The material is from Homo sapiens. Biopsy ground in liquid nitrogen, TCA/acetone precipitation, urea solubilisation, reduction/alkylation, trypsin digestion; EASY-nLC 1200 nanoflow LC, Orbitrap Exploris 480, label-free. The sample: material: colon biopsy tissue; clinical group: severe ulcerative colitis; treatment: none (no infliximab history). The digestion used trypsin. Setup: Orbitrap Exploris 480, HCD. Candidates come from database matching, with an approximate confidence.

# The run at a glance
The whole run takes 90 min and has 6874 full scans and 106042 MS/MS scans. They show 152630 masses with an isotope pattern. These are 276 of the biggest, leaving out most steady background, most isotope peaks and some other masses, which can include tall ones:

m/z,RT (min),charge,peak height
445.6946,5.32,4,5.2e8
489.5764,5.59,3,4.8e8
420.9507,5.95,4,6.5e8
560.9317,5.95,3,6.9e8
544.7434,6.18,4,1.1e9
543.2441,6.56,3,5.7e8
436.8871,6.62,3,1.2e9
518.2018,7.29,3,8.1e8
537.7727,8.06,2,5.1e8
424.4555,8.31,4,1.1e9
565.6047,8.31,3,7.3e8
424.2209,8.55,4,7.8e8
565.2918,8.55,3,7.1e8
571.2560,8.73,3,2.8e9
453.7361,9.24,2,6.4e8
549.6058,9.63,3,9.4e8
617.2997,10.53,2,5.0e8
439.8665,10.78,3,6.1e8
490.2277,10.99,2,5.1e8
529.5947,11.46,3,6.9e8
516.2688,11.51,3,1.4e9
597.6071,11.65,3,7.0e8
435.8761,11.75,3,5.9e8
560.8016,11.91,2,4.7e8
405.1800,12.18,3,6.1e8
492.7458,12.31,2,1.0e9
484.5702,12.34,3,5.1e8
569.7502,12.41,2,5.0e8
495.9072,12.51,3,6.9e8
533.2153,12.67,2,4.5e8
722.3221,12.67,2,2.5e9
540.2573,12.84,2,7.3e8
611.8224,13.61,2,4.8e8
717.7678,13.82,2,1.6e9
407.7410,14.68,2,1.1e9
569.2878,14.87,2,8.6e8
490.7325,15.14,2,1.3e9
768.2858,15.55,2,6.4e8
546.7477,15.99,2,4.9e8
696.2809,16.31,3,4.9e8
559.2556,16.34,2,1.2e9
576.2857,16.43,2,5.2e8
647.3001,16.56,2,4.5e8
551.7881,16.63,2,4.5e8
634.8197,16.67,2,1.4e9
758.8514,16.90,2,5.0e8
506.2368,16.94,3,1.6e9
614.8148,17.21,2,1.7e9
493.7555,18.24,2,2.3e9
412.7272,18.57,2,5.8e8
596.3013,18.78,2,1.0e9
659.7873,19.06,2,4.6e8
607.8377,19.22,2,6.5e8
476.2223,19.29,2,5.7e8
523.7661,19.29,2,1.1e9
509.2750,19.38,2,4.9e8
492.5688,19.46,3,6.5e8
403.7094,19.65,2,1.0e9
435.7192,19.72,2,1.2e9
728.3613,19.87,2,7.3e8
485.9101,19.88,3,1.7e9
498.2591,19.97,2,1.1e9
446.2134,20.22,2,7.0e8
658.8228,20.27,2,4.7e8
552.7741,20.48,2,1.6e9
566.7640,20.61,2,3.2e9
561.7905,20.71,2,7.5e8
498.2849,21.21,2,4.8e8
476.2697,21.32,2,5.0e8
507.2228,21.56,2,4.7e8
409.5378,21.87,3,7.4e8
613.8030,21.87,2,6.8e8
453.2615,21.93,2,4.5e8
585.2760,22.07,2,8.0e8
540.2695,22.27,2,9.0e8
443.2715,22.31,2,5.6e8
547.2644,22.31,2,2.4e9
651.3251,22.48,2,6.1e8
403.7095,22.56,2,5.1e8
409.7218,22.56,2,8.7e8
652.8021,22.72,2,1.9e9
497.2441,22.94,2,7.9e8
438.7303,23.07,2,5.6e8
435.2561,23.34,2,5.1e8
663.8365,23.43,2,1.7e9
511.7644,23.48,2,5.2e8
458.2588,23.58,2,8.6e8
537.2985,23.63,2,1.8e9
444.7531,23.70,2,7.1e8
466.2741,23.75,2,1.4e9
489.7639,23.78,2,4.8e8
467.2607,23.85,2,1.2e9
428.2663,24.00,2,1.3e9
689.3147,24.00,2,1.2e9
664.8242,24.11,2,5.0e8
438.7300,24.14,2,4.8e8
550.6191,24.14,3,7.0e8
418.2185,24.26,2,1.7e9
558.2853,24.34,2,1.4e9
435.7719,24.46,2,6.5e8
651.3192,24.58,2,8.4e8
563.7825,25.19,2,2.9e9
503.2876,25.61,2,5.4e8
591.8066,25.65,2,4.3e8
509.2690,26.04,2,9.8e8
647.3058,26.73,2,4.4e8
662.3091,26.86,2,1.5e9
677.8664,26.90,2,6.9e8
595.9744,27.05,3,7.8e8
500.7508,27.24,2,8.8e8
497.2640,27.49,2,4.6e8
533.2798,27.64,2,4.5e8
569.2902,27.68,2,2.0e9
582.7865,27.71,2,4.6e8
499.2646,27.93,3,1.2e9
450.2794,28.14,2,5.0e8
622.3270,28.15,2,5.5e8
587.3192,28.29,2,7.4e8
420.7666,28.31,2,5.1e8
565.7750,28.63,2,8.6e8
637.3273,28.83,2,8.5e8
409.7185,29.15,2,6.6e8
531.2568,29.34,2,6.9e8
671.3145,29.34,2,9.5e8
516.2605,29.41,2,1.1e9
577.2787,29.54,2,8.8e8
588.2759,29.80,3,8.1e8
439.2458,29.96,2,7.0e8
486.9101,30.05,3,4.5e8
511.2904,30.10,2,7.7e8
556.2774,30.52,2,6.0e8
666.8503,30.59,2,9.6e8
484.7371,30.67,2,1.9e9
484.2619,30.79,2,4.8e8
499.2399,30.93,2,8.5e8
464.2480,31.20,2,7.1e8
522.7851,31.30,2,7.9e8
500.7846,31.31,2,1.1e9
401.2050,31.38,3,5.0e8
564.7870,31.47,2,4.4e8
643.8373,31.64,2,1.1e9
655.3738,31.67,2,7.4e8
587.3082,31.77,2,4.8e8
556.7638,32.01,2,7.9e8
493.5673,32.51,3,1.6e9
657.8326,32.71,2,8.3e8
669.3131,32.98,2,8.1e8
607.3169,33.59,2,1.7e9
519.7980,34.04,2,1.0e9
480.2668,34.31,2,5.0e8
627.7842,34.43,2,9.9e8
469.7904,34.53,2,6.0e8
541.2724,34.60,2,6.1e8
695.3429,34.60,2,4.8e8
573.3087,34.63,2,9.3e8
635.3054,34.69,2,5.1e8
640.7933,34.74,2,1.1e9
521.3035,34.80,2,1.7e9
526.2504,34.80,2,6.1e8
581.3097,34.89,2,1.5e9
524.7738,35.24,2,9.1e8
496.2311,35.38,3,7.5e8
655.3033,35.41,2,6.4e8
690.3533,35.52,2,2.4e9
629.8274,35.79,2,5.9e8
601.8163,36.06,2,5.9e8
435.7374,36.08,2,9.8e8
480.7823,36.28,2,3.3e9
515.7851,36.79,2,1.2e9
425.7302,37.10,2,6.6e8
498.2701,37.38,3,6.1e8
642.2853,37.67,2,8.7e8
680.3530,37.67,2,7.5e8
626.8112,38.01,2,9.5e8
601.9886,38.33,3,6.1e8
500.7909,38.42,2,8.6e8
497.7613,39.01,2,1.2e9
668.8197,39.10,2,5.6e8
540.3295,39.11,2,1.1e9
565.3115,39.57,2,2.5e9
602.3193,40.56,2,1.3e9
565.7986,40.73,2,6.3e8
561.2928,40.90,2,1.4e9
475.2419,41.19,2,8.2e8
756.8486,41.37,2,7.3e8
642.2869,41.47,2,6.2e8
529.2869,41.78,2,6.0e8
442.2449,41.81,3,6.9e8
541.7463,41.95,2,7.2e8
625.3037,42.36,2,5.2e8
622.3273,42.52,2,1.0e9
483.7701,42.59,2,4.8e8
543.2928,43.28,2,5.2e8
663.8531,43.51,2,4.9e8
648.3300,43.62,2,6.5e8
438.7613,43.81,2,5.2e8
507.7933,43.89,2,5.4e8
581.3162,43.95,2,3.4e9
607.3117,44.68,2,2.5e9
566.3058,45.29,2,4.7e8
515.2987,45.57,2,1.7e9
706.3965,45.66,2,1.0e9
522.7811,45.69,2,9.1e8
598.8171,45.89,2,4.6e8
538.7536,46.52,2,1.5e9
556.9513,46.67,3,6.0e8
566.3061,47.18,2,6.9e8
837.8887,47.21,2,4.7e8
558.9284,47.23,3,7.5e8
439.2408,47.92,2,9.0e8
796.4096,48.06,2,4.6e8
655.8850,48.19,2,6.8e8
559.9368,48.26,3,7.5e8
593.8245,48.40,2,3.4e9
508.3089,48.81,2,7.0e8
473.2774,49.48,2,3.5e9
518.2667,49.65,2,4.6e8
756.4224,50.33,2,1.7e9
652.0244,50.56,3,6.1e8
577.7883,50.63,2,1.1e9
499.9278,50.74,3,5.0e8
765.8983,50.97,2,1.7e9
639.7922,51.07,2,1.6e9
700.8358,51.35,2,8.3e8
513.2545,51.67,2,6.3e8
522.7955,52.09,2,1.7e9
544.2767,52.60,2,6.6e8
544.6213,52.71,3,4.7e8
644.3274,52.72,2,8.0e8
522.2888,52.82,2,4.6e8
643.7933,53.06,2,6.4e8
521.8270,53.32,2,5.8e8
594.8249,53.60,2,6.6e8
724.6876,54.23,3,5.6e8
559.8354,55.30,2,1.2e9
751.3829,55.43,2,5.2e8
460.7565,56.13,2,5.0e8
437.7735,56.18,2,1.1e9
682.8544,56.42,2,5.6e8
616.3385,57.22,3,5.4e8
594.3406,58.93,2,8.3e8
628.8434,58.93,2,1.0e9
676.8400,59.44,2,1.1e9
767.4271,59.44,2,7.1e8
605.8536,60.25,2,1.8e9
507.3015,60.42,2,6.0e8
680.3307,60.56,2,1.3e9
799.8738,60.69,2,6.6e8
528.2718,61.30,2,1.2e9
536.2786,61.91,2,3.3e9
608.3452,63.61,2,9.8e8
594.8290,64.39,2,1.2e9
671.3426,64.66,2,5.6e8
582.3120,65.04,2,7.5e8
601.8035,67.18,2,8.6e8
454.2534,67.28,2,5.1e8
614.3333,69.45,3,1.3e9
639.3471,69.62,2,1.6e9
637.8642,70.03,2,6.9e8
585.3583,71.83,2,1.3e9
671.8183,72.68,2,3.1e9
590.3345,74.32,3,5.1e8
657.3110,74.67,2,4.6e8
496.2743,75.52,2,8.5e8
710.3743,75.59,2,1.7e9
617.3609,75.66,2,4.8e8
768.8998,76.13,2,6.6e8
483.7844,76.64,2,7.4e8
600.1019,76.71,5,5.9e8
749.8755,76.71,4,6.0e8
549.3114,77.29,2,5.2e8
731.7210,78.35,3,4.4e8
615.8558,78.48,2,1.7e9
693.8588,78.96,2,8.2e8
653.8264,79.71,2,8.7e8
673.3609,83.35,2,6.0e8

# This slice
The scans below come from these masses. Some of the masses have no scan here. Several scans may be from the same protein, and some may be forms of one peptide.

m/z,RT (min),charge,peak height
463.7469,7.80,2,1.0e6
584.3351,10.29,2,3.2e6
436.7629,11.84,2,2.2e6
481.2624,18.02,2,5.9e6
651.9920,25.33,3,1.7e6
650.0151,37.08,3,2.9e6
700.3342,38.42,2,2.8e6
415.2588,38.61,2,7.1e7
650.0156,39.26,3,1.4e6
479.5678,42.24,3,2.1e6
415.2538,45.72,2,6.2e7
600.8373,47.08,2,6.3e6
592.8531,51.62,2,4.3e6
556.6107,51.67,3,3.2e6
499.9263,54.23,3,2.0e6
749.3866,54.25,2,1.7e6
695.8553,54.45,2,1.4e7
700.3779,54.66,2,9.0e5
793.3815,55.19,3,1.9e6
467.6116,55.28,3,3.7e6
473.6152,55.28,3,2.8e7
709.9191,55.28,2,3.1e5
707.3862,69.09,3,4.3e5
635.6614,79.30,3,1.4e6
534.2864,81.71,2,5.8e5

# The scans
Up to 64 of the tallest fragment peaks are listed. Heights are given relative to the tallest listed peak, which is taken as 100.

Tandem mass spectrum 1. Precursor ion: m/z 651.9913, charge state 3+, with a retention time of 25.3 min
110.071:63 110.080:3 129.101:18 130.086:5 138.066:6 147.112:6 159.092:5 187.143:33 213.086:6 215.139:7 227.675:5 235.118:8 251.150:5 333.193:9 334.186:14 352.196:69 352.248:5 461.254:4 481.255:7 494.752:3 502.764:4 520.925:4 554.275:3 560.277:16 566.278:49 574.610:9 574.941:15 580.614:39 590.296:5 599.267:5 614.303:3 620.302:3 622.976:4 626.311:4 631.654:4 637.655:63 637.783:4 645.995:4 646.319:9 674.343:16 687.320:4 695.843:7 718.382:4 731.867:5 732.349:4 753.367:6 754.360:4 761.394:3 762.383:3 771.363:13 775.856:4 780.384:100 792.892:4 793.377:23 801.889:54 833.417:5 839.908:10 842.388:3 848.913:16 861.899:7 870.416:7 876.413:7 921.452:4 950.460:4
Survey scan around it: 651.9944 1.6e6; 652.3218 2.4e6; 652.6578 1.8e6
Top hit: TLHPDLGTDK(carb)DKEQWK, 55% or TLHPDLGTDKDK(carb)EQWK, 30%
Protein: L-lactate dehydrogenase A chain (LDHA, P00338)
Peak annotations (best match): imm. H at 110.07, y1-H2O+ at 129.10, y1-NH3+ at 130.09, y1+ at 147.11, imm. W at 159.09, a2+ at 187.14, int PD at 213.09, b2+ at 215.14, int HP at 235.12, int LH at 251.15, y2+ at 333.19, b3-H2O+ at 334.19, b3+ at 352.20, y3+ at 461.25, y7++ at 502.76, y8++ at 560.28, y14+++ at 580.61, y4+ at 590.30, int PDLGTD at 599.27, precursor-H2O+++ at 646.00, precursor-NH3+++ at 646.32, b12-NH3++ at 674.34, y11++ at 695.84, y5+ at 718.38, y12++ at 753.37, y13-H2O++ at 792.89, y13-NH3++ at 793.38, y13++ at 801.89, y6+ at 833.42, y14-NH3++ at 861.90, y14++ at 870.42, b9+ at 950.46

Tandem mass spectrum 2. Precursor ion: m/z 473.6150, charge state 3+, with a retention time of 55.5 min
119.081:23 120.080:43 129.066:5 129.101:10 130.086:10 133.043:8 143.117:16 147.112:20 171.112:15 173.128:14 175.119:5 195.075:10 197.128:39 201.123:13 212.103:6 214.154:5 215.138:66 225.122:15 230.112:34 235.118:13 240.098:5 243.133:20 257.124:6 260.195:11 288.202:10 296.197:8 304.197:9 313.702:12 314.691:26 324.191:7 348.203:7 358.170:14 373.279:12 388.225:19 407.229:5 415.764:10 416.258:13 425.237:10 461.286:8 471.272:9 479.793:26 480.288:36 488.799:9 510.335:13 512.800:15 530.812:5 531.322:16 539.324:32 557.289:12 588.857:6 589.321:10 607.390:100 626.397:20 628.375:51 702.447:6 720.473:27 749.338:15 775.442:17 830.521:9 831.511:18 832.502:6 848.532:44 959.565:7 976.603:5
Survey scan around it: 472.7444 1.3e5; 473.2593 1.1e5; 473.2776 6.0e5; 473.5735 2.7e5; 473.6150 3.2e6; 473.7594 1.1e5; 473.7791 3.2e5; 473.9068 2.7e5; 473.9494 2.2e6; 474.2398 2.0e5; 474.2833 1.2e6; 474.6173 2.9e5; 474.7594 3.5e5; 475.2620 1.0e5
Top hit: ELVTQQLPHLLK, 99%
Protein: Protein S100-A13 (S100A13, Q99584)
Peak annotations: y1-H2O+ at 129.10, y1-NH3+ at 130.09, y1+ at 147.11, int VT-CO at 173.13, int VT at 201.12, int TQ-H2O at 212.10, a2+ at 215.14, b2-H2O+ at 225.12, int TQ at 230.11, int PH at 235.12, b2+ at 243.13, int QQ at 257.12, y2+ at 260.20, y5++ at 304.20, b3-H2O+ at 324.19, int LPH at 348.20, int TQQ at 358.17, y3+ at 373.28, y7-NH3++ at 416.26, b4-H2O+ at 425.24, int LPHL at 461.29, y8-NH3++ at 480.29, y8++ at 488.80, y4+ at 510.34, y9-NH3++ at 530.81, y9++ at 539.32, y10++ at 588.86, y5+ at 607.39, y6+ at 720.47, y7-NH3+ at 831.51, y7+ at 848.53, y8-NH3+ at 959.57

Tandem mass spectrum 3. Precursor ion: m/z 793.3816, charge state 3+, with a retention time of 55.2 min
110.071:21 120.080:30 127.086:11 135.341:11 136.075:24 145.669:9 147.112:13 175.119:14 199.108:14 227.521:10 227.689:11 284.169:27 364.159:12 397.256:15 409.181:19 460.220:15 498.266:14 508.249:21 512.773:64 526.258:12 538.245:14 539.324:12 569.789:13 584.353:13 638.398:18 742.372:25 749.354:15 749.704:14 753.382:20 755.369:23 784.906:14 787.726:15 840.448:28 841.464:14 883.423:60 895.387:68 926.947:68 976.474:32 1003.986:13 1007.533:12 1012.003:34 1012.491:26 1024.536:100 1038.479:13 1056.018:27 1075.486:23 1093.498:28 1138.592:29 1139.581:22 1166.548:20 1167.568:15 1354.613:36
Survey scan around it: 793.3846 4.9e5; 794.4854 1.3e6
Top hit: no peptide assigned

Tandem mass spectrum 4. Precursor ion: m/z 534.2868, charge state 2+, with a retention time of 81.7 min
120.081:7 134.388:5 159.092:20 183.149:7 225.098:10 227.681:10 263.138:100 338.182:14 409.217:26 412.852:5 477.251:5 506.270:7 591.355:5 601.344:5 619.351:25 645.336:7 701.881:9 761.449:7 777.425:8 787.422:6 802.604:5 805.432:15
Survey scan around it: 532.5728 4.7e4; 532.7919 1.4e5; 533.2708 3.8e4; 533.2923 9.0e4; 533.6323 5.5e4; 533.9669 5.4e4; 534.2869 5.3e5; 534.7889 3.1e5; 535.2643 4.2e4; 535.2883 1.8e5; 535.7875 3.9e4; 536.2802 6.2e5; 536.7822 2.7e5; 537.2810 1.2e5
Top hit: SHLAPLWPF, 99%
Protein: Neuroplastin (NPTN, Q9Y639)
Peak annotations: imm. F at 120.08, imm. W at 159.09, b2+ at 225.10, y2+ at 263.14, b3+ at 338.18, b4+ at 409.22, b5+ at 506.27, a6+ at 591.36, b6-H2O+ at 601.34, b6+ at 619.35, b7-H2O+ at 787.42, b7+ at 805.43

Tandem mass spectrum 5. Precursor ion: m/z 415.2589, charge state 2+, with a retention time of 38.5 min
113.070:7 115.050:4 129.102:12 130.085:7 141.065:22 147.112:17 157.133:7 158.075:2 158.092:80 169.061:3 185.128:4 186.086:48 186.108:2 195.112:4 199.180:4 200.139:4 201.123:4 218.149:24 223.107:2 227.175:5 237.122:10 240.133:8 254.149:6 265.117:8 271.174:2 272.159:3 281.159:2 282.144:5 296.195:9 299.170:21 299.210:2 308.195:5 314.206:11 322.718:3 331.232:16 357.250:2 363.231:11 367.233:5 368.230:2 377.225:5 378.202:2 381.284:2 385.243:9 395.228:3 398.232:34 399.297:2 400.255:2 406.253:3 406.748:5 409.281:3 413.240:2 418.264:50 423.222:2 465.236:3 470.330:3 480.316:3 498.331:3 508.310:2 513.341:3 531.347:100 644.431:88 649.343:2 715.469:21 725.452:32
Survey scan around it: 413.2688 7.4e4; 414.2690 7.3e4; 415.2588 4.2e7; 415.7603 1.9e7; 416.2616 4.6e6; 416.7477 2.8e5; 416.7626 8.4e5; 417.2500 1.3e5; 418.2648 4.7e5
Top hit: NALLSLAK, 99%
Protein: Annexin A1 (ANXA1, P04083)
Peak annotations: y1-H2O+ at 129.10, y1-NH3+ at 130.09, y1+ at 147.11, int AL-CO at 157.13, a2+ at 158.09, b2-NH3+ at 169.06, int AL at 185.13, b2+ at 186.09, int LL-CO at 199.18, y2-H2O+ at 200.14, y2-NH3+ at 201.12, y2+ at 218.15, int LL at 227.18, int SLA-H2O at 254.15, a3+ at 271.17, int SLA at 272.16, b3-H2O+ at 281.16, b3-NH3+ at 282.14, b3+ at 299.17, y3-NH3+ at 314.21, y6++ at 322.72, y3+ at 331.23, int ALLS at 385.24, b4-NH3+ at 395.23, y4-H2O+ at 400.26, precursor-H2O++ at 406.25, precursor-NH3++ at 406.75, y4+ at 418.26, y5-H2O+ at 513.34, y5+ at 531.35, y6+ at 644.43, y7+ at 715.47

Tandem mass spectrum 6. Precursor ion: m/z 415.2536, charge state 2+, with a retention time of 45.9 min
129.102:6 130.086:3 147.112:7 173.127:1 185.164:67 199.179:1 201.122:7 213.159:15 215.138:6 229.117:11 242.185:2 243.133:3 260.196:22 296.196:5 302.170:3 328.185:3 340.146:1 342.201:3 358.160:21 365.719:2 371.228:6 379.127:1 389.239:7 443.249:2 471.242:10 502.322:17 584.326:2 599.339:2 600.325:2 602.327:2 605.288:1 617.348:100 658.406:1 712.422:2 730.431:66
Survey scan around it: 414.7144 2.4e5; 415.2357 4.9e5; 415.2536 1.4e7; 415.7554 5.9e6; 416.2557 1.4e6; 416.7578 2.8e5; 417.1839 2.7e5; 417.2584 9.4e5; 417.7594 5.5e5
Top hit: VLDLELK, 99%
Protein: Annexin A1 (ANXA1, P04083)
Peak annotations: y1-H2O+ at 129.10, y1-NH3+ at 130.09, y1+ at 147.11, a2+ at 185.16, int LD-CO at 201.12, b2+ at 213.16, int LE-CO at 215.14, int LD at 229.12, y2-H2O+ at 242.19, int LE at 243.13, y2+ at 260.20, b3+ at 328.19, int DLE-H2O at 340.15, int LDL at 342.20, int DLE at 358.16, y6++ at 365.72, y3-H2O+ at 371.23, y3+ at 389.24, int LDLE at 471.24, y4+ at 502.32, y5-H2O+ at 599.34, y5-NH3+ at 600.33, y5+ at 617.35, y6-H2O+ at 712.42, y6+ at 730.43

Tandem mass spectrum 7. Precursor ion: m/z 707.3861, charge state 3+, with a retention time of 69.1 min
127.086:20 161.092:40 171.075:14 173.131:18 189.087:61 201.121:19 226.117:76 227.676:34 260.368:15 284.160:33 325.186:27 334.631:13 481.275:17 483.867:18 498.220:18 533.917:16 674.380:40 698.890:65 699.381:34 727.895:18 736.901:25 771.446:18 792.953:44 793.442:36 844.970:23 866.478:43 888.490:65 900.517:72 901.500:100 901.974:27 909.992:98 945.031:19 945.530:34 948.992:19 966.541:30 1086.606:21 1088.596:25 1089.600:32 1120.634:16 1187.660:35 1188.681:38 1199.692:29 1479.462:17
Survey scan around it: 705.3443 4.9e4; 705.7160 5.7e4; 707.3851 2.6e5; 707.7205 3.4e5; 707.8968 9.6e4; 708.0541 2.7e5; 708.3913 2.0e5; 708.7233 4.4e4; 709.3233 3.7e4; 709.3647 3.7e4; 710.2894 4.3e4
Top hit: TSLSFLNRPDLPNLAYKK(carb), 25% or TSLSFLNRPDLPNLAYK(carb)K, 15%
Protein: Palmitoyl-protein thioesterase ABHD10, mitochondrial (ABHD10, Q9NUJ1), if the peptide is right
Peak annotations (best match): a2+ at 161.09, b2-H2O+ at 171.08, b2+ at 189.09, b3-H2O+ at 284.16, int LPN at 325.19, y3+ at 481.28, y12-NH3++ at 727.90, y13++ at 792.95, y14++ at 866.48, b8-H2O+ at 901.50, b16++ at 901.97, y15++ at 909.99, y16++ at 966.54, y9-H2O+ at 1086.61

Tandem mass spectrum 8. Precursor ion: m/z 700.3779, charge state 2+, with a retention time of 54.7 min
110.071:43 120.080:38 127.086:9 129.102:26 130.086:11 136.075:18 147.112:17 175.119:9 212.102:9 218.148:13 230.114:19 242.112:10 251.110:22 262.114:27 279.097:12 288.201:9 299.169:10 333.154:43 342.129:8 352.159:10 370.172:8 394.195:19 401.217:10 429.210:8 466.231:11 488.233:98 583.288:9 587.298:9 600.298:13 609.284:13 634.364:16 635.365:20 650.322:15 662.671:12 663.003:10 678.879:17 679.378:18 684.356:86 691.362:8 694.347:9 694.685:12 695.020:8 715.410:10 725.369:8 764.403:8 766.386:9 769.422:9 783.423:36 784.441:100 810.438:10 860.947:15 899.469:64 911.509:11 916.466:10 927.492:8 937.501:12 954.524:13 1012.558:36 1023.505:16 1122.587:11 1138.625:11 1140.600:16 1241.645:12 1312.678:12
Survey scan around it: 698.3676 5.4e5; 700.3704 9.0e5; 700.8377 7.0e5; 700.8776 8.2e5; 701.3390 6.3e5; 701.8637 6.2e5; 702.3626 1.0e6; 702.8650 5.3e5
Top hit: FNALK(carb)VPVPEDK, 90%
Protein: ATP synthase peripheral stalk subunit d, mitochondrial (ATP5PD, O75947)
Peak annotations: imm. F at 120.08, y1-H2O+ at 129.10, y1-NH3+ at 130.09, y1+ at 147.11, b2+ at 262.11, int NAL at 299.17, b3+ at 333.15, int PED at 342.13, b4-NH3+ at 429.21, y4+ at 488.23, y5+ at 587.30, y6+ at 684.36, y7-NH3+ at 766.39, y7+ at 783.42, y8-NH3+ at 937.50, y8+ at 954.52, b10+ at 1138.63

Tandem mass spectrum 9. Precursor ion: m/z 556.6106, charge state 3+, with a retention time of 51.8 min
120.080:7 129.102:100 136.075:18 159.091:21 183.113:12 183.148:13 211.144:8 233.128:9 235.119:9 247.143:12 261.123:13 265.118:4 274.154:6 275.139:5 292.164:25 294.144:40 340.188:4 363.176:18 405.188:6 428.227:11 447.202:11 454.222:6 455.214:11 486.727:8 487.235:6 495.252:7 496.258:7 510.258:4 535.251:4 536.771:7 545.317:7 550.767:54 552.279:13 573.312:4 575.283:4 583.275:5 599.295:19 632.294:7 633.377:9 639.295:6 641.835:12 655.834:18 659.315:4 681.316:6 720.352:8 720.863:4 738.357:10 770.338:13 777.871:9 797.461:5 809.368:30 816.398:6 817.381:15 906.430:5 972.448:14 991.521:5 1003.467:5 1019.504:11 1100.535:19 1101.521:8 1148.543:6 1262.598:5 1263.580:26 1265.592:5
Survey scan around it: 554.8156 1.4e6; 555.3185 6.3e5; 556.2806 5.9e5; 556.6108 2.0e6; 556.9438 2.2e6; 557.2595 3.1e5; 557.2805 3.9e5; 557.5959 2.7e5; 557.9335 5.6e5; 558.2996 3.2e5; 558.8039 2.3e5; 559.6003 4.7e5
Top hit: KYPYWPHQPIEN(-nh3)L, 70%
Protein: ATP synthase peripheral stalk subunit d, mitochondrial (ATP5PD, O75947), if the peptide is right
Peak annotations: imm. Y at 136.08, imm. W at 159.09, b2-H2O+ at 274.15, b2-NH3+ at 275.14, b2+ at 292.16, int PHQ at 363.18, int PYW at 447.20, b4-NH3+ at 535.25, b8++ at 550.77, b4+ at 552.28, int PHQPI at 573.31, b9++ at 599.30, b10++ at 655.83, int PYWPH at 681.32, b11++ at 720.35, b5+ at 738.36, int PYWPHQ at 809.37, b8+ at 1100.54

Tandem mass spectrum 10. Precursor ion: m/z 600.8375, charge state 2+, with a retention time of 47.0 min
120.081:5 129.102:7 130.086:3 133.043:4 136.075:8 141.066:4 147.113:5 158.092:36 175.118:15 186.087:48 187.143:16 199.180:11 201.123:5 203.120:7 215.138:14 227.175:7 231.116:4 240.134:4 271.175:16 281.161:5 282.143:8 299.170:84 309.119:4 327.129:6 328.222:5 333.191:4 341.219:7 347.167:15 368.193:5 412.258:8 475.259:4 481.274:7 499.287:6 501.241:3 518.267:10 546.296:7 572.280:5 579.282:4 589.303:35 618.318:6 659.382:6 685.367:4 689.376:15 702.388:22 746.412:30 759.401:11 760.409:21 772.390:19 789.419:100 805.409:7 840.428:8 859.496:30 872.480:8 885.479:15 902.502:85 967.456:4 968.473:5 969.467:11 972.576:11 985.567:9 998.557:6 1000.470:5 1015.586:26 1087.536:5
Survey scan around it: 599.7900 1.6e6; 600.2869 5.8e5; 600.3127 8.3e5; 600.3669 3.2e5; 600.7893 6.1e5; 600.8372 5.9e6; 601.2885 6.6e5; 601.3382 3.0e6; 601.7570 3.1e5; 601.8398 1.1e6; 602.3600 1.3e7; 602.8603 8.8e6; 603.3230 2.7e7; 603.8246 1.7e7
Relative to scan 5, this peptide measures about 371.16 Da heavier. Recurring here: that scan's b2+ and b3+. Shifted by that mass: scan 5's y1+ to 518.27 (y4+ here), y2+ to 589.30 (y5+ here), y3+ to 702.39 (y6+ here), y4+ to 789.42 (y7+ here), y5+ to 902.50 (y8+ here).
Top hit: NALLSLAK(carb)GDR, 90%
Protein: Annexin A1 (ANXA1, P04083)
Peak annotations: a2+ at 158.09, y1+ at 175.12, b2+ at 186.09, int LL-CO at 199.18, int LS at 201.12, int LL at 227.18, a3+ at 271.18, b3-H2O+ at 281.16, b3-NH3+ at 282.14, b3+ at 299.17, y3+ at 347.17, b4+ at 412.26, b5-H2O+ at 481.27, b5+ at 499.29, y4-NH3+ at 501.24, y4+ at 518.27, y5-NH3+ at 572.28, y5+ at 589.30, y6-NH3+ at 685.37, y6+ at 702.39, y7-NH3+ at 772.39, y7+ at 789.42, y8-NH3+ at 885.48, y8+ at 902.50, y9-NH3+ at 998.56, y9+ at 1015.59

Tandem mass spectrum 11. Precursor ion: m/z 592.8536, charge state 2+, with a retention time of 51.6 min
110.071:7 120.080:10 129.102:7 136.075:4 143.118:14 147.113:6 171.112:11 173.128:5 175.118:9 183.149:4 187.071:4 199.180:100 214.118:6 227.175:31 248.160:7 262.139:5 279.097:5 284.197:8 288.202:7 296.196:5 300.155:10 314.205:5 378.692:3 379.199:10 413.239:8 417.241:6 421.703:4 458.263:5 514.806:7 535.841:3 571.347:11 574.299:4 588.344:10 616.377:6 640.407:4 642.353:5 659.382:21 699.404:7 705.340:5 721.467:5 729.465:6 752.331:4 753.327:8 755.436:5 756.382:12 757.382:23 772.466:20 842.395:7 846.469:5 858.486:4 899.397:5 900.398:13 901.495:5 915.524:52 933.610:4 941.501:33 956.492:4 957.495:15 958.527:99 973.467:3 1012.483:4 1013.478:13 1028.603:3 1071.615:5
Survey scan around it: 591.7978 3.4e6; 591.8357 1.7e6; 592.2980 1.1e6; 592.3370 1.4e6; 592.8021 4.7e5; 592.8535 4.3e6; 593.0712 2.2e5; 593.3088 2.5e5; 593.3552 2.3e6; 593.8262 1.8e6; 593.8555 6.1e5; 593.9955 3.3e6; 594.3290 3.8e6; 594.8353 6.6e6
Top hit: LIGELAK(carb)EIR, 90%
Protein: Protein S100-A13 (S100A13, Q99584)
Peak annotations: int IG-CO at 143.12, int IG at 171.11, y1+ at 175.12, int GE at 187.07, a2+ at 199.18, b2+ at 227.18, b3+ at 284.20, y2+ at 288.20, int IGE at 300.16, b4+ at 413.24, y3+ at 417.24, y4+ at 588.34, y5-NH3+ at 642.35, y5+ at 659.38, y6-NH3+ at 755.44, y6+ at 772.47, y8-NH3+ at 941.50, y8+ at 958.53, y9+ at 1071.62

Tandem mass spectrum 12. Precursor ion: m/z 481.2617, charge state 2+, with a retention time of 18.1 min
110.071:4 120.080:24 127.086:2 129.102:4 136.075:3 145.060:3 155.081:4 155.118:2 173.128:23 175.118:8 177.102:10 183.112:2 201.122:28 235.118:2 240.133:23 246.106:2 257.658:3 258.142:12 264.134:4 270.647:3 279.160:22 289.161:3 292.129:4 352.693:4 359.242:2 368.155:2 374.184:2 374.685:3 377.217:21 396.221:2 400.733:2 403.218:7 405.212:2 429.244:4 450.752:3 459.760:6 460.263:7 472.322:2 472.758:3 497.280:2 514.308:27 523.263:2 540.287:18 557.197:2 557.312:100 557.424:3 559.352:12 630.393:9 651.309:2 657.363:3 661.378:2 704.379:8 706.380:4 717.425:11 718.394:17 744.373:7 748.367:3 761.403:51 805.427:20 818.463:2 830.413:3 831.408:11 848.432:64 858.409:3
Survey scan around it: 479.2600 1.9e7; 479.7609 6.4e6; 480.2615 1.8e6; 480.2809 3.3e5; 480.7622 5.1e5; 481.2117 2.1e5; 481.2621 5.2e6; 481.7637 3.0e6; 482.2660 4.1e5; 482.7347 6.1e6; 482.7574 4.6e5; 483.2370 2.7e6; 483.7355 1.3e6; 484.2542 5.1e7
Top hit: ISGFPK(carb)NR, 90%
Protein: L-lactate dehydrogenase A chain (LDHA, P00338) (or a close relative)
Peak annotations: imm. F at 120.08, int SG at 145.06, a2+ at 173.13, y1+ at 175.12, b2-H2O+ at 183.11, b2+ at 201.12, b3-H2O+ at 240.13, b3+ at 258.14, y4-NH3++ at 270.65, y4++ at 279.16, y2+ at 289.16, int SGF at 292.13, y5++ at 352.69, a4+ at 377.22, b4+ at 405.21, y3+ at 460.26, y4-NH3+ at 540.29, y4+ at 557.31, y5+ at 704.38, y6-NH3+ at 744.37, y6+ at 761.40, y7-NH3+ at 831.41, y7+ at 848.43

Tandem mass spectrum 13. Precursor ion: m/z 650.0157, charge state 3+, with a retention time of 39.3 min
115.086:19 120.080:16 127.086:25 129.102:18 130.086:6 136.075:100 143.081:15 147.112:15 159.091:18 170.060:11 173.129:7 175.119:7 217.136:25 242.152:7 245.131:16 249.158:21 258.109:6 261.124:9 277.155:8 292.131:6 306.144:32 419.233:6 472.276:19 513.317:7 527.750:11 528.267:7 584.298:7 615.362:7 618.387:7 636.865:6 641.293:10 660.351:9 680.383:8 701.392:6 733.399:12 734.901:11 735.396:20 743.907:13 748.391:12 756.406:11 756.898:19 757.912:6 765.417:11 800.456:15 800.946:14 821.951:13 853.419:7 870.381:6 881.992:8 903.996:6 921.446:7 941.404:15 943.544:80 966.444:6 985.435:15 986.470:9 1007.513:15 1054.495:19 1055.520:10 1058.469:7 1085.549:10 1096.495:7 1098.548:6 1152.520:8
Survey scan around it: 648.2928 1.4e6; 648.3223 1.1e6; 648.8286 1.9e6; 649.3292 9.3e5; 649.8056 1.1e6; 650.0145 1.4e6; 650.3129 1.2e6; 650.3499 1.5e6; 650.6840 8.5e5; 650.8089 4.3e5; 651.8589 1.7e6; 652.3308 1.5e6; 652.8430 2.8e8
Top hit: AAYLQETGK(carb)PLDETLKK, 80%
Protein: Annexin A1 (ANXA1, P04083), if the peptide is right
Peak annotations: a2+ at 115.09, y1-H2O+ at 129.10, y1-NH3+ at 130.09, imm. Y at 136.08, b2+ at 143.08, y1+ at 147.11, int YL-CO at 249.16, int QE at 258.11, int YL at 277.16, b3+ at 306.14, b4+ at 419.23, y8++ at 472.28, y5+ at 618.39, y11++ at 636.87, y12++ at 701.39, y6+ at 733.40, y13-H2O++ at 756.41, y13-NH3++ at 756.90, y13++ at 765.42, y14++ at 821.95, y8+ at 943.54

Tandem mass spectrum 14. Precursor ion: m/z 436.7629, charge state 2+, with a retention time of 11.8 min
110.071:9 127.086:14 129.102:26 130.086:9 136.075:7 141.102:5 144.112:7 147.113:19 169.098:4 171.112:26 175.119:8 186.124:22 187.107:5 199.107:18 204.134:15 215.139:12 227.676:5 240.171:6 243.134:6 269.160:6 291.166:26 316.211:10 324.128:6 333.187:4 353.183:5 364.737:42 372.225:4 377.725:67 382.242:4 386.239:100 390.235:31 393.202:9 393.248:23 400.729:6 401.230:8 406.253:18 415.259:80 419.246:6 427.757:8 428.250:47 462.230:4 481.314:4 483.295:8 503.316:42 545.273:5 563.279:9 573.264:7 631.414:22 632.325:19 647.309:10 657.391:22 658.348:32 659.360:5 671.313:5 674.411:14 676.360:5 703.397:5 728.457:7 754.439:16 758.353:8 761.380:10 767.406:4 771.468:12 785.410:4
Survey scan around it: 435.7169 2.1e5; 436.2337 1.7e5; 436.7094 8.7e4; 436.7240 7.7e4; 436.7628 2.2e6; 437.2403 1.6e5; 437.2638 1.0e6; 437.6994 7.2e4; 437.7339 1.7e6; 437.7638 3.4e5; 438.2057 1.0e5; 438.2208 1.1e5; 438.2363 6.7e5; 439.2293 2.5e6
Top hit: TPK(carb)IVSGK, 90%
Protein: L-lactate dehydrogenase A chain (LDHA, P00338)
Peak annotations: y1-H2O+ at 129.10, y1-NH3+ at 130.09, y1+ at 147.11, a2+ at 171.11, y2-H2O+ at 186.12, y2-NH3+ at 187.11, b2+ at 199.11, y2+ at 204.13, int PK(carb) at 269.16, y3+ at 291.17, b3-NH3+ at 353.18, y4-H2O+ at 372.23, y7-NH3++ at 377.73, int PK(carb)I at 382.24, y7++ at 386.24, y4+ at 390.24, precursor-H2O++ at 427.76, precursor-NH3++ at 428.25, int PK(carb)IV at 481.31, b4+ at 483.30, y5+ at 503.32, y6-NH3+ at 657.39, y6+ at 674.41, y7-NH3+ at 754.44, y7+ at 771.47

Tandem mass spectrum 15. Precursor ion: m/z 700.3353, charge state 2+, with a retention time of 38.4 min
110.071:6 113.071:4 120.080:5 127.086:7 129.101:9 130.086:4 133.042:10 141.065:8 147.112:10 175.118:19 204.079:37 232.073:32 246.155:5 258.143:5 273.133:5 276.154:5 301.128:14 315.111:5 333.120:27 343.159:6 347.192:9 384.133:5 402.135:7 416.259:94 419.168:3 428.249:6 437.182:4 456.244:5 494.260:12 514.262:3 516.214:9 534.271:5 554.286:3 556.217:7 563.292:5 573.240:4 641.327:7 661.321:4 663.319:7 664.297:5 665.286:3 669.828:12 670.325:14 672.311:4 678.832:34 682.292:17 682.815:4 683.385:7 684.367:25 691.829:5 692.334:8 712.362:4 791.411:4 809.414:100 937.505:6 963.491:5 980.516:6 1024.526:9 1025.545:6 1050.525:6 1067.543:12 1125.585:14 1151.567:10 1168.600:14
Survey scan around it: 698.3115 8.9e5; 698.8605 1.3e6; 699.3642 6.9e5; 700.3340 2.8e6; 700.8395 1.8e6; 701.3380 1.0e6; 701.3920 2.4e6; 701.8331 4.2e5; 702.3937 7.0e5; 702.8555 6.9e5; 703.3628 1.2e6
Top hit: C(cam)ATSK(carb)PAFFAEK, 90%
Protein: Annexin A1 (ANXA1, P04083)
Peak annotations: imm. F at 120.08, y1-H2O+ at 129.10, y1-NH3+ at 130.09, a1+ at 133.04, y1+ at 147.11, a2+ at 204.08, b2+ at 232.07, y2-H2O+ at 258.14, y2+ at 276.15, b3-H2O+ at 315.11, b3+ at 333.12, y3+ at 347.19, y4+ at 494.26, y9++ at 534.27, b5-H2O+ at 573.24, y5+ at 641.33, y6+ at 712.36, y7-H2O+ at 791.41, y7+ at 809.41, y8-NH3+ at 963.49, y8+ at 980.52, y9-NH3+ at 1050.53, y9+ at 1067.54, y10-NH3+ at 1151.57, y10+ at 1168.60

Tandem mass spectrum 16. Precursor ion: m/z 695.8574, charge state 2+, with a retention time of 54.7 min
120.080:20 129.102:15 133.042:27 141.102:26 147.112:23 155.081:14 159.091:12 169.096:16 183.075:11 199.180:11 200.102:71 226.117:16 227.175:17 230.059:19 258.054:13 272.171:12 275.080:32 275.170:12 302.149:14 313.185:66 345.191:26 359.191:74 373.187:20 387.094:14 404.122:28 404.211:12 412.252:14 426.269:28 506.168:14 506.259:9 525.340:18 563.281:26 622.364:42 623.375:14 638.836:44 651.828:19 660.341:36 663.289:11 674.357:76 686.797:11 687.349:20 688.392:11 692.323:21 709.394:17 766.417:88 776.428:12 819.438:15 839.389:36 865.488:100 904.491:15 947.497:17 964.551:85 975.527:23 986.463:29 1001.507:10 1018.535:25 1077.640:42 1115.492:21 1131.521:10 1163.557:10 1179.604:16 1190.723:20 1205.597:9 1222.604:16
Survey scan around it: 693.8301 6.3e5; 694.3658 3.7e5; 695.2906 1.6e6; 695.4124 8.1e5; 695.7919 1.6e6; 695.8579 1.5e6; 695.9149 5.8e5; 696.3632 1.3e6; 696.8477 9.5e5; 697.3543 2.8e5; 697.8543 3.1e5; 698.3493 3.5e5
Top hit: APGFAQMLK(carb)EGAK, 90%
Protein: T-complex protein 1 subunit theta (CCT8, P50990)
Peak annotations: imm. F at 120.08, y1-H2O+ at 129.10, a2+ at 141.10, y1+ at 147.11, b2+ at 169.10, b3+ at 226.12, y3+ at 275.17, a4+ at 345.19, b4+ at 373.19, y4+ at 404.21, y12-NH3++ at 651.83, y12++ at 660.34, precursor-NH3++ at 687.35, y6+ at 688.39, y7+ at 819.44, y8+ at 947.50, y9-NH3+ at 1001.51, y9+ at 1018.54, y11-NH3+ at 1205.60, y11+ at 1222.60

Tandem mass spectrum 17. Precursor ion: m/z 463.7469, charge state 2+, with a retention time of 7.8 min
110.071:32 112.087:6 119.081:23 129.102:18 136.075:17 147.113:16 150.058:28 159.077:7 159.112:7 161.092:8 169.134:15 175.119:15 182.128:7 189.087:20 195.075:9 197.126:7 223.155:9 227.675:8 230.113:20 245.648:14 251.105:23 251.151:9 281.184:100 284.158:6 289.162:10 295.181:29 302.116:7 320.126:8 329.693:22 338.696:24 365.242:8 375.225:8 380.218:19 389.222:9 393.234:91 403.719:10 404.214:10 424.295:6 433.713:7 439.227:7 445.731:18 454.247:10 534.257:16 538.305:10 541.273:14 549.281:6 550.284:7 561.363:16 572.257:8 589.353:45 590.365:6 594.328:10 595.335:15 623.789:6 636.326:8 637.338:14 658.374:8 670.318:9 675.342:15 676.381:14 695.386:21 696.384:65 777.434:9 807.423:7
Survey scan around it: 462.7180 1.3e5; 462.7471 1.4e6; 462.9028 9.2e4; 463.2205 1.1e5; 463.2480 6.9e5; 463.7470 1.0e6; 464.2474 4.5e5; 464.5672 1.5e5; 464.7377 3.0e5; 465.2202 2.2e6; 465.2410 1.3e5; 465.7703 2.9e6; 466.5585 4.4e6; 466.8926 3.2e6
Top hit: RVHPVSTM, 95%
Protein: L-lactate dehydrogenase A chain (LDHA, P00338) (or a close relative)
Peak annotations: imm. H at 110.07, imm. R-NH3 at 112.09, y1+ at 150.06, b4++ at 245.65, y2+ at 251.11, int PVS at 284.16, b5++ at 295.18, y3-H2O+ at 320.13, b6-H2O++ at 329.69, b6++ at 338.70, a3+ at 365.24, b3-H2O+ at 375.23, b7-H2O++ at 380.22, b7++ at 389.22, b3+ at 393.23, y5+ at 534.26, a5+ at 561.36, b5+ at 589.35, b6-H2O+ at 658.37, b6+ at 676.38, b7+ at 777.43

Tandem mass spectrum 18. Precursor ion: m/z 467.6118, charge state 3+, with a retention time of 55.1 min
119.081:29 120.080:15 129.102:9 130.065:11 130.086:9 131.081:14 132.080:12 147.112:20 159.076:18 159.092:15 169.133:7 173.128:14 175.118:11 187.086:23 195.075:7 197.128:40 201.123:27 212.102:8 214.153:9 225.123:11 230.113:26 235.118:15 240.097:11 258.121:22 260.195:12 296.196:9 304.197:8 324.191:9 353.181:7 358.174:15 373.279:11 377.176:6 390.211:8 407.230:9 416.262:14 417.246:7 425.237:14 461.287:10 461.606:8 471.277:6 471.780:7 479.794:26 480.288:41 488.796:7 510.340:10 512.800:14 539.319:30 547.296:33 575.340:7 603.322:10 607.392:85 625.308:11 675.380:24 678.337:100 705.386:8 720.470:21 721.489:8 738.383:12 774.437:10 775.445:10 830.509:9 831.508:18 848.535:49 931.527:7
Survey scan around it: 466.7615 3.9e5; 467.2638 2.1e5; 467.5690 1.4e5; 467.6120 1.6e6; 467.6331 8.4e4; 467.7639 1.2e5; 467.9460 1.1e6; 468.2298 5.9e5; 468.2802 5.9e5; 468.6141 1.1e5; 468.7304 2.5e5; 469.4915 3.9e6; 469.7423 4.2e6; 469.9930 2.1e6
Compared with scan 2, the neutral mass is about 18.01 Da lighter. The peaks in common include scan 2's y3+, y4+, y5+, y5++, y6+, y7+, y8++ and y9++. Moved by the same mass: that scan's b2+ to 225.12.
Top hit: (pyro)-ELVTQQLPHLLK, 75%
Protein: Protein S100-A13 (S100A13, Q99584), if the peptide is right
Peak annotations: y1-H2O+ at 129.10, y1-NH3+ at 130.09, y1+ at 147.11, a2+ at 197.13, b2+ at 225.12, y2+ at 260.20, a3+ at 296.20, y5++ at 304.20, b3+ at 324.19, y3+ at 373.28, b4-H2O+ at 407.23, y7-NH3++ at 416.26, b4+ at 425.24, int LPHL at 461.29, precursor-H2O+++ at 461.61, y8-NH3++ at 480.29, y8++ at 488.80, y4+ at 510.34, y9++ at 539.32, y5+ at 607.39, y6+ at 720.47, y7-NH3+ at 831.51, y7+ at 848.54

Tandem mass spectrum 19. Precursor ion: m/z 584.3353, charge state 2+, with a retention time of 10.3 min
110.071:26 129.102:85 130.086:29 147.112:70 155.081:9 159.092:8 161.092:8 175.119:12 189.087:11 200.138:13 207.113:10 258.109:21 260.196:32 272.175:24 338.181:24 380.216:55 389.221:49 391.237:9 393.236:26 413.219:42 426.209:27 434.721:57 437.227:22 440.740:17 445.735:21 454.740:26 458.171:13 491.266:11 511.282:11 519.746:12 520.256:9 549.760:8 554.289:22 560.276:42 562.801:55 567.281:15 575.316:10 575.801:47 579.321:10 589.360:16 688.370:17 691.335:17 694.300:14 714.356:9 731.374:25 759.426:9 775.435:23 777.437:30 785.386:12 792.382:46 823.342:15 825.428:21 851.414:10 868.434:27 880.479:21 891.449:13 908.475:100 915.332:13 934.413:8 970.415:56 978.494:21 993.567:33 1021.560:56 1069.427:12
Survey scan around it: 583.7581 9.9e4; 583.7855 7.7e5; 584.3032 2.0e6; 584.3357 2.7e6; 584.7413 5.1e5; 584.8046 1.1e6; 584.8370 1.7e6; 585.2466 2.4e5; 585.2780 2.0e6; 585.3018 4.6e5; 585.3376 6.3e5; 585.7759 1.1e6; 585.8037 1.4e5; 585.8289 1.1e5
Against scan 17, this peptide measures about 241.18 Da heavier. Shared peaks include that scan's b3+, b5+, b7+ and b7++. Shifted by that mass: scan 17's y1+ to 391.24 (y3+ here), y5+ to 775.44 (y7+ here).
Top hit: RVHPVSTMIK, 99%
Protein: L-lactate dehydrogenase A chain (LDHA, P00338)
Peak annotations: imm. H at 110.07, y1-H2O+ at 129.10, y1-NH3+ at 130.09, y1+ at 147.11, y2+ at 260.20, b7-H2O++ at 380.22, b7++ at 389.22, y3+ at 391.24, b3+ at 393.24, b8-H2O++ at 445.74, b8++ at 454.74, b9++ at 511.28, y5+ at 579.32, b5+ at 589.36, b7-H2O+ at 759.43, y7+ at 775.44, b7+ at 777.44, a8+ at 880.48, b8-NH3+ at 891.45, b8+ at 908.48, y9-H2O+ at 993.57, b9+ at 1021.56

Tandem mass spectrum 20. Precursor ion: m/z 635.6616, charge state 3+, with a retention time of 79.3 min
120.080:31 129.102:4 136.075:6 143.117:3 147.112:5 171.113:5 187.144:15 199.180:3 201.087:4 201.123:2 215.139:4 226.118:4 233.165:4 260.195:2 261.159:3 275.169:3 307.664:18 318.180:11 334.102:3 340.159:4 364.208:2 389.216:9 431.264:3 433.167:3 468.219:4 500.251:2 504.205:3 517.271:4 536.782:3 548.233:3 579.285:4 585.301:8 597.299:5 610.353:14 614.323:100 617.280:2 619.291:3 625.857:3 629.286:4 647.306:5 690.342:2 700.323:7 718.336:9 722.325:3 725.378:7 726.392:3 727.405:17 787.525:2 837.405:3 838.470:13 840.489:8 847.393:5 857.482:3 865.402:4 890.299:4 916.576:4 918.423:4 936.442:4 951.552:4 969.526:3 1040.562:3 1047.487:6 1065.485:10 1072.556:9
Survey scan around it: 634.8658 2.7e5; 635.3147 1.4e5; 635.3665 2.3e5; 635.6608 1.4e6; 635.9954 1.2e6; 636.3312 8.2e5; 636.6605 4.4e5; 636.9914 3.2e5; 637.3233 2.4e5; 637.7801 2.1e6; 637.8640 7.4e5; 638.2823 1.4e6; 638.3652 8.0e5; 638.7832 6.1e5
Top hit: TIDW(diox)VAFAEIIPQNQK, 85%
Protein: ATP synthase peripheral stalk subunit d, mitochondrial (ATP5PD, O75947)
Peak annotations: imm. F at 120.08, y1-H2O+ at 129.10, int VA-CO at 143.12, y1+ at 147.11, int VA at 171.11, a2+ at 187.14, int AE at 201.09, b2+ at 215.14, int PQ at 226.12, y2+ at 275.17, y5++ at 307.66, int VAF at 318.18, int DW(diox) at 334.10, int PQN at 340.16, y6++ at 364.21, y3+ at 389.22, int DW(diox)V at 433.17, int PQNQ at 468.22, y4-NH3+ at 500.25, int DW(diox)VA at 504.21, y4+ at 517.27, b4+ at 548.23, y5-NH3+ at 597.30, y5+ at 614.32, b5-H2O+ at 629.29, b5+ at 647.31, a6+ at 690.34, b6-H2O+ at 700.32, b6+ at 718.34, y6+ at 727.41, y14-NH3++ at 837.41, y7+ at 840.49, b7-H2O+ at 847.39, b7+ at 865.40, b8-H2O+ at 918.42, b8+ at 936.44, y8+ at 969.53, y9+ at 1040.56, b9-H2O+ at 1047.49, b9+ at 1065.49

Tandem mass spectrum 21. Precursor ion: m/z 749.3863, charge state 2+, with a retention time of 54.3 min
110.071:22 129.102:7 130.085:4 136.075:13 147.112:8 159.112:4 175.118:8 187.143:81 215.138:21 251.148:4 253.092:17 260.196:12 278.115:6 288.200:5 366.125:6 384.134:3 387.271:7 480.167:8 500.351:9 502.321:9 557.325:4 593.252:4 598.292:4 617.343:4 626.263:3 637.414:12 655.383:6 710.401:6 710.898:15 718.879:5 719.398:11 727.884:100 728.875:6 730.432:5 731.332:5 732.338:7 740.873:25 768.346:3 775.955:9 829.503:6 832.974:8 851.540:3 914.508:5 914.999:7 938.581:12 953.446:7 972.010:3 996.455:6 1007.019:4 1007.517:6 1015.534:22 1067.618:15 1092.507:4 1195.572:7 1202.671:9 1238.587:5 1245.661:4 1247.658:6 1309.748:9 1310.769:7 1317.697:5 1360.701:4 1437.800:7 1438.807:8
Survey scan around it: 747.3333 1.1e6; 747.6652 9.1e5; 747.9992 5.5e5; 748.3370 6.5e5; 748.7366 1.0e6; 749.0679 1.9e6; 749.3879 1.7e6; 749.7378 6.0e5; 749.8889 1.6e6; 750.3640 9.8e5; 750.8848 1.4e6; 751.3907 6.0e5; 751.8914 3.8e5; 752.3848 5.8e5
Relative to scan 6, this peptide measures about 668.27 Da heavier. Shared peaks include scan 6's y1+, y2+, y4+, y5+ and y6+. Moved by the same mass: that scan's b3+ to 996.46 (b8+ here).
Top hit: HDMNK(carb)VLDLELK, 90%
Protein: Annexin A1 (ANXA1, P04083)
Peak annotations: imm. H at 110.07, y1-H2O+ at 129.10, y1-NH3+ at 130.09, y1+ at 147.11, b2+ at 253.09, y2+ at 260.20, b3-H2O+ at 366.13, b3+ at 384.13, b4-H2O+ at 480.17, y4+ at 502.32, y5+ at 617.34, y6+ at 730.43, precursor-NH3++ at 740.87, b6+ at 768.35, y7+ at 829.50, b8+ at 996.46, b9-NH3+ at 1092.51, b10+ at 1238.59, y11+ at 1360.70

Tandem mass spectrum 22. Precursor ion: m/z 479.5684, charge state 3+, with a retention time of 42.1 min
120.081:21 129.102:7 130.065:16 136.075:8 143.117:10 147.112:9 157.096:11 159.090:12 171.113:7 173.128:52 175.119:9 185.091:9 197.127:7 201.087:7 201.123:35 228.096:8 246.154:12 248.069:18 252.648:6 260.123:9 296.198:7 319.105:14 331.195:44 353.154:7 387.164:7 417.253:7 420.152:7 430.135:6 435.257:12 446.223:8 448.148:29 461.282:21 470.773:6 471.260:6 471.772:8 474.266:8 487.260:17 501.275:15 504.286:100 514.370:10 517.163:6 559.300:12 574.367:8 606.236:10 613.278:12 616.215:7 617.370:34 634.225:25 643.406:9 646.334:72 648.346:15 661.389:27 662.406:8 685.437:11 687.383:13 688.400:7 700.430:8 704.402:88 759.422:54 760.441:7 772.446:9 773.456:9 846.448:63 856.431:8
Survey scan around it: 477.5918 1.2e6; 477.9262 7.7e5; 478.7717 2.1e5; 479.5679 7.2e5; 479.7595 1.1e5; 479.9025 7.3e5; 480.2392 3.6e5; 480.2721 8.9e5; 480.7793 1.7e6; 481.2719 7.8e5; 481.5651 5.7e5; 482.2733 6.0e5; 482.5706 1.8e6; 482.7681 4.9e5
Top hit: SC(cam)AEWVSLSK(carb)AR, 90%
Protein: ATP synthase peripheral stalk subunit d, mitochondrial (ATP5PD, O75947)
Peak annotations: imm. W at 159.09, y1+ at 175.12, y2+ at 246.15, b2+ at 248.07, y4++ at 252.65, b3+ at 319.11, int AEW at 387.16, y3+ at 417.25, a4+ at 420.15, b4-H2O+ at 430.14, b4+ at 448.15, y4-NH3+ at 487.26, y4+ at 504.29, b5-H2O+ at 616.22, y5+ at 617.37, b5+ at 634.23, y6-NH3+ at 687.38, y6+ at 704.40

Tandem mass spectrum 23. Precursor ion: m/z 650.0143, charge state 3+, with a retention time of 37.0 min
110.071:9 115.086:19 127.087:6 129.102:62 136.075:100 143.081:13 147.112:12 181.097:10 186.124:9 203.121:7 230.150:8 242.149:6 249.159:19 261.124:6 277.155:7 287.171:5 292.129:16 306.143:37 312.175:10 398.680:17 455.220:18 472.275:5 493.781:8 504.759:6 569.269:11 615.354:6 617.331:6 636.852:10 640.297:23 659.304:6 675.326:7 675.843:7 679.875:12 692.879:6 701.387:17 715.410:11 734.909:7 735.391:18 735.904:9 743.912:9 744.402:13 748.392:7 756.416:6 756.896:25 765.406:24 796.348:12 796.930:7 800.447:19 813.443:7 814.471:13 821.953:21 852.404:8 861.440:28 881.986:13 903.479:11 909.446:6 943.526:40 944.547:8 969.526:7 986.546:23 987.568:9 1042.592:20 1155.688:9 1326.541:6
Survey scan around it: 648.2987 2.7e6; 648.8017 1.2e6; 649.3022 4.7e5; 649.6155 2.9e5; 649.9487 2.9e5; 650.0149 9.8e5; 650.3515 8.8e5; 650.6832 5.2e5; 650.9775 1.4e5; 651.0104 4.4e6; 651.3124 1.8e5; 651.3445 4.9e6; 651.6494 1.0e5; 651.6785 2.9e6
Top hit: no peptide assigned

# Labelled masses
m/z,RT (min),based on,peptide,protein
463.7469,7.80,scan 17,RVHPVSTM,LDHA (or a close relative)
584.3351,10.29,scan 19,RVHPVSTMIK,LDHA
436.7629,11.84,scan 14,TPK(carb)IVSGK,LDHA
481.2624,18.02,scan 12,ISGFPK(carb)NR,LDHA (or a close relative)
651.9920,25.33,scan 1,TLHPDLGTDK(carb)DKEQWK (site uncertain),LDHA
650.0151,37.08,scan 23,no label,-
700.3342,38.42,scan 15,C(cam)ATSK(carb)PAFFAEK,ANXA1
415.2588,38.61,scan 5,NALLSLAK,ANXA1
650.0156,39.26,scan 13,AAYLQETGK(carb)PLDETLKK (uncertain),"ANXA1, if the peptide is right"
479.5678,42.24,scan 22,SC(cam)AEWVSLSK(carb)AR,ATP5PD
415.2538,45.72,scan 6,VLDLELK,ANXA1
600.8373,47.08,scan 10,NALLSLAK(carb)GDR,ANXA1
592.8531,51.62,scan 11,LIGELAK(carb)EIR,S100A13
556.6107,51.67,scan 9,KYPYWPHQPIEN(-nh3)L (uncertain),"ATP5PD, if the peptide is right"
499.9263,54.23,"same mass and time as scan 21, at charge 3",HDMNK(carb)VLDLELK,ANXA1
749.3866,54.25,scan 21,HDMNK(carb)VLDLELK,ANXA1
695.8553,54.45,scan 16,APGFAQMLK(carb)EGAK,CCT8
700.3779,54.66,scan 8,FNALK(carb)VPVPEDK,ATP5PD
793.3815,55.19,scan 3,no label,-
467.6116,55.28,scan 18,(pyro)-ELVTQQLPHLLK (uncertain),"S100A13, if the peptide is right"
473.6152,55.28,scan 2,ELVTQQLPHLLK,S100A13
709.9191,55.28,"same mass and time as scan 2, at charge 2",ELVTQQLPHLLK,S100A13
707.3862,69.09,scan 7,TSLSFLNRPDLPNLAYKK(carb) (only a guess),"ABHD10, if the peptide is right"
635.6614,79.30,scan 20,TIDW(diox)VAFAEIIPQNQK,ATP5PD
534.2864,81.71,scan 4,SHLAPLWPF,NPTN

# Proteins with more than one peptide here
- Scans 1, 12, 14, 17 and 19: 5 peptides of L-lactate dehydrogenase A chain (LDHA, P00338). These scans cover residues 74-81, 150-157, 213-228 and 269-278 of its 332 residues. 2 of the peptides could also come from a close relative.
- Scans 2 and 11: 2 peptides of Protein S100-A13 (S100A13, Q99584). These scans cover residues 40-51 and 79-88 of its 98 residues. Scan 18 may belong here too.
- Scans 5, 6, 10, 15 and 21: 5 peptides of Annexin A1 (ANXA1, P04083). These scans cover residues 178-188, 246-257 and 270-281 of its 346 residues. Scan 13 may belong here too.
- Scans 8, 20 and 22: 3 peptides of ATP synthase peripheral stalk subunit d, mitochondrial (ATP5PD, O75947). These scans cover residues 10-25, 74-85 and 100-111 of its 161 residues. Scan 9 may belong here too.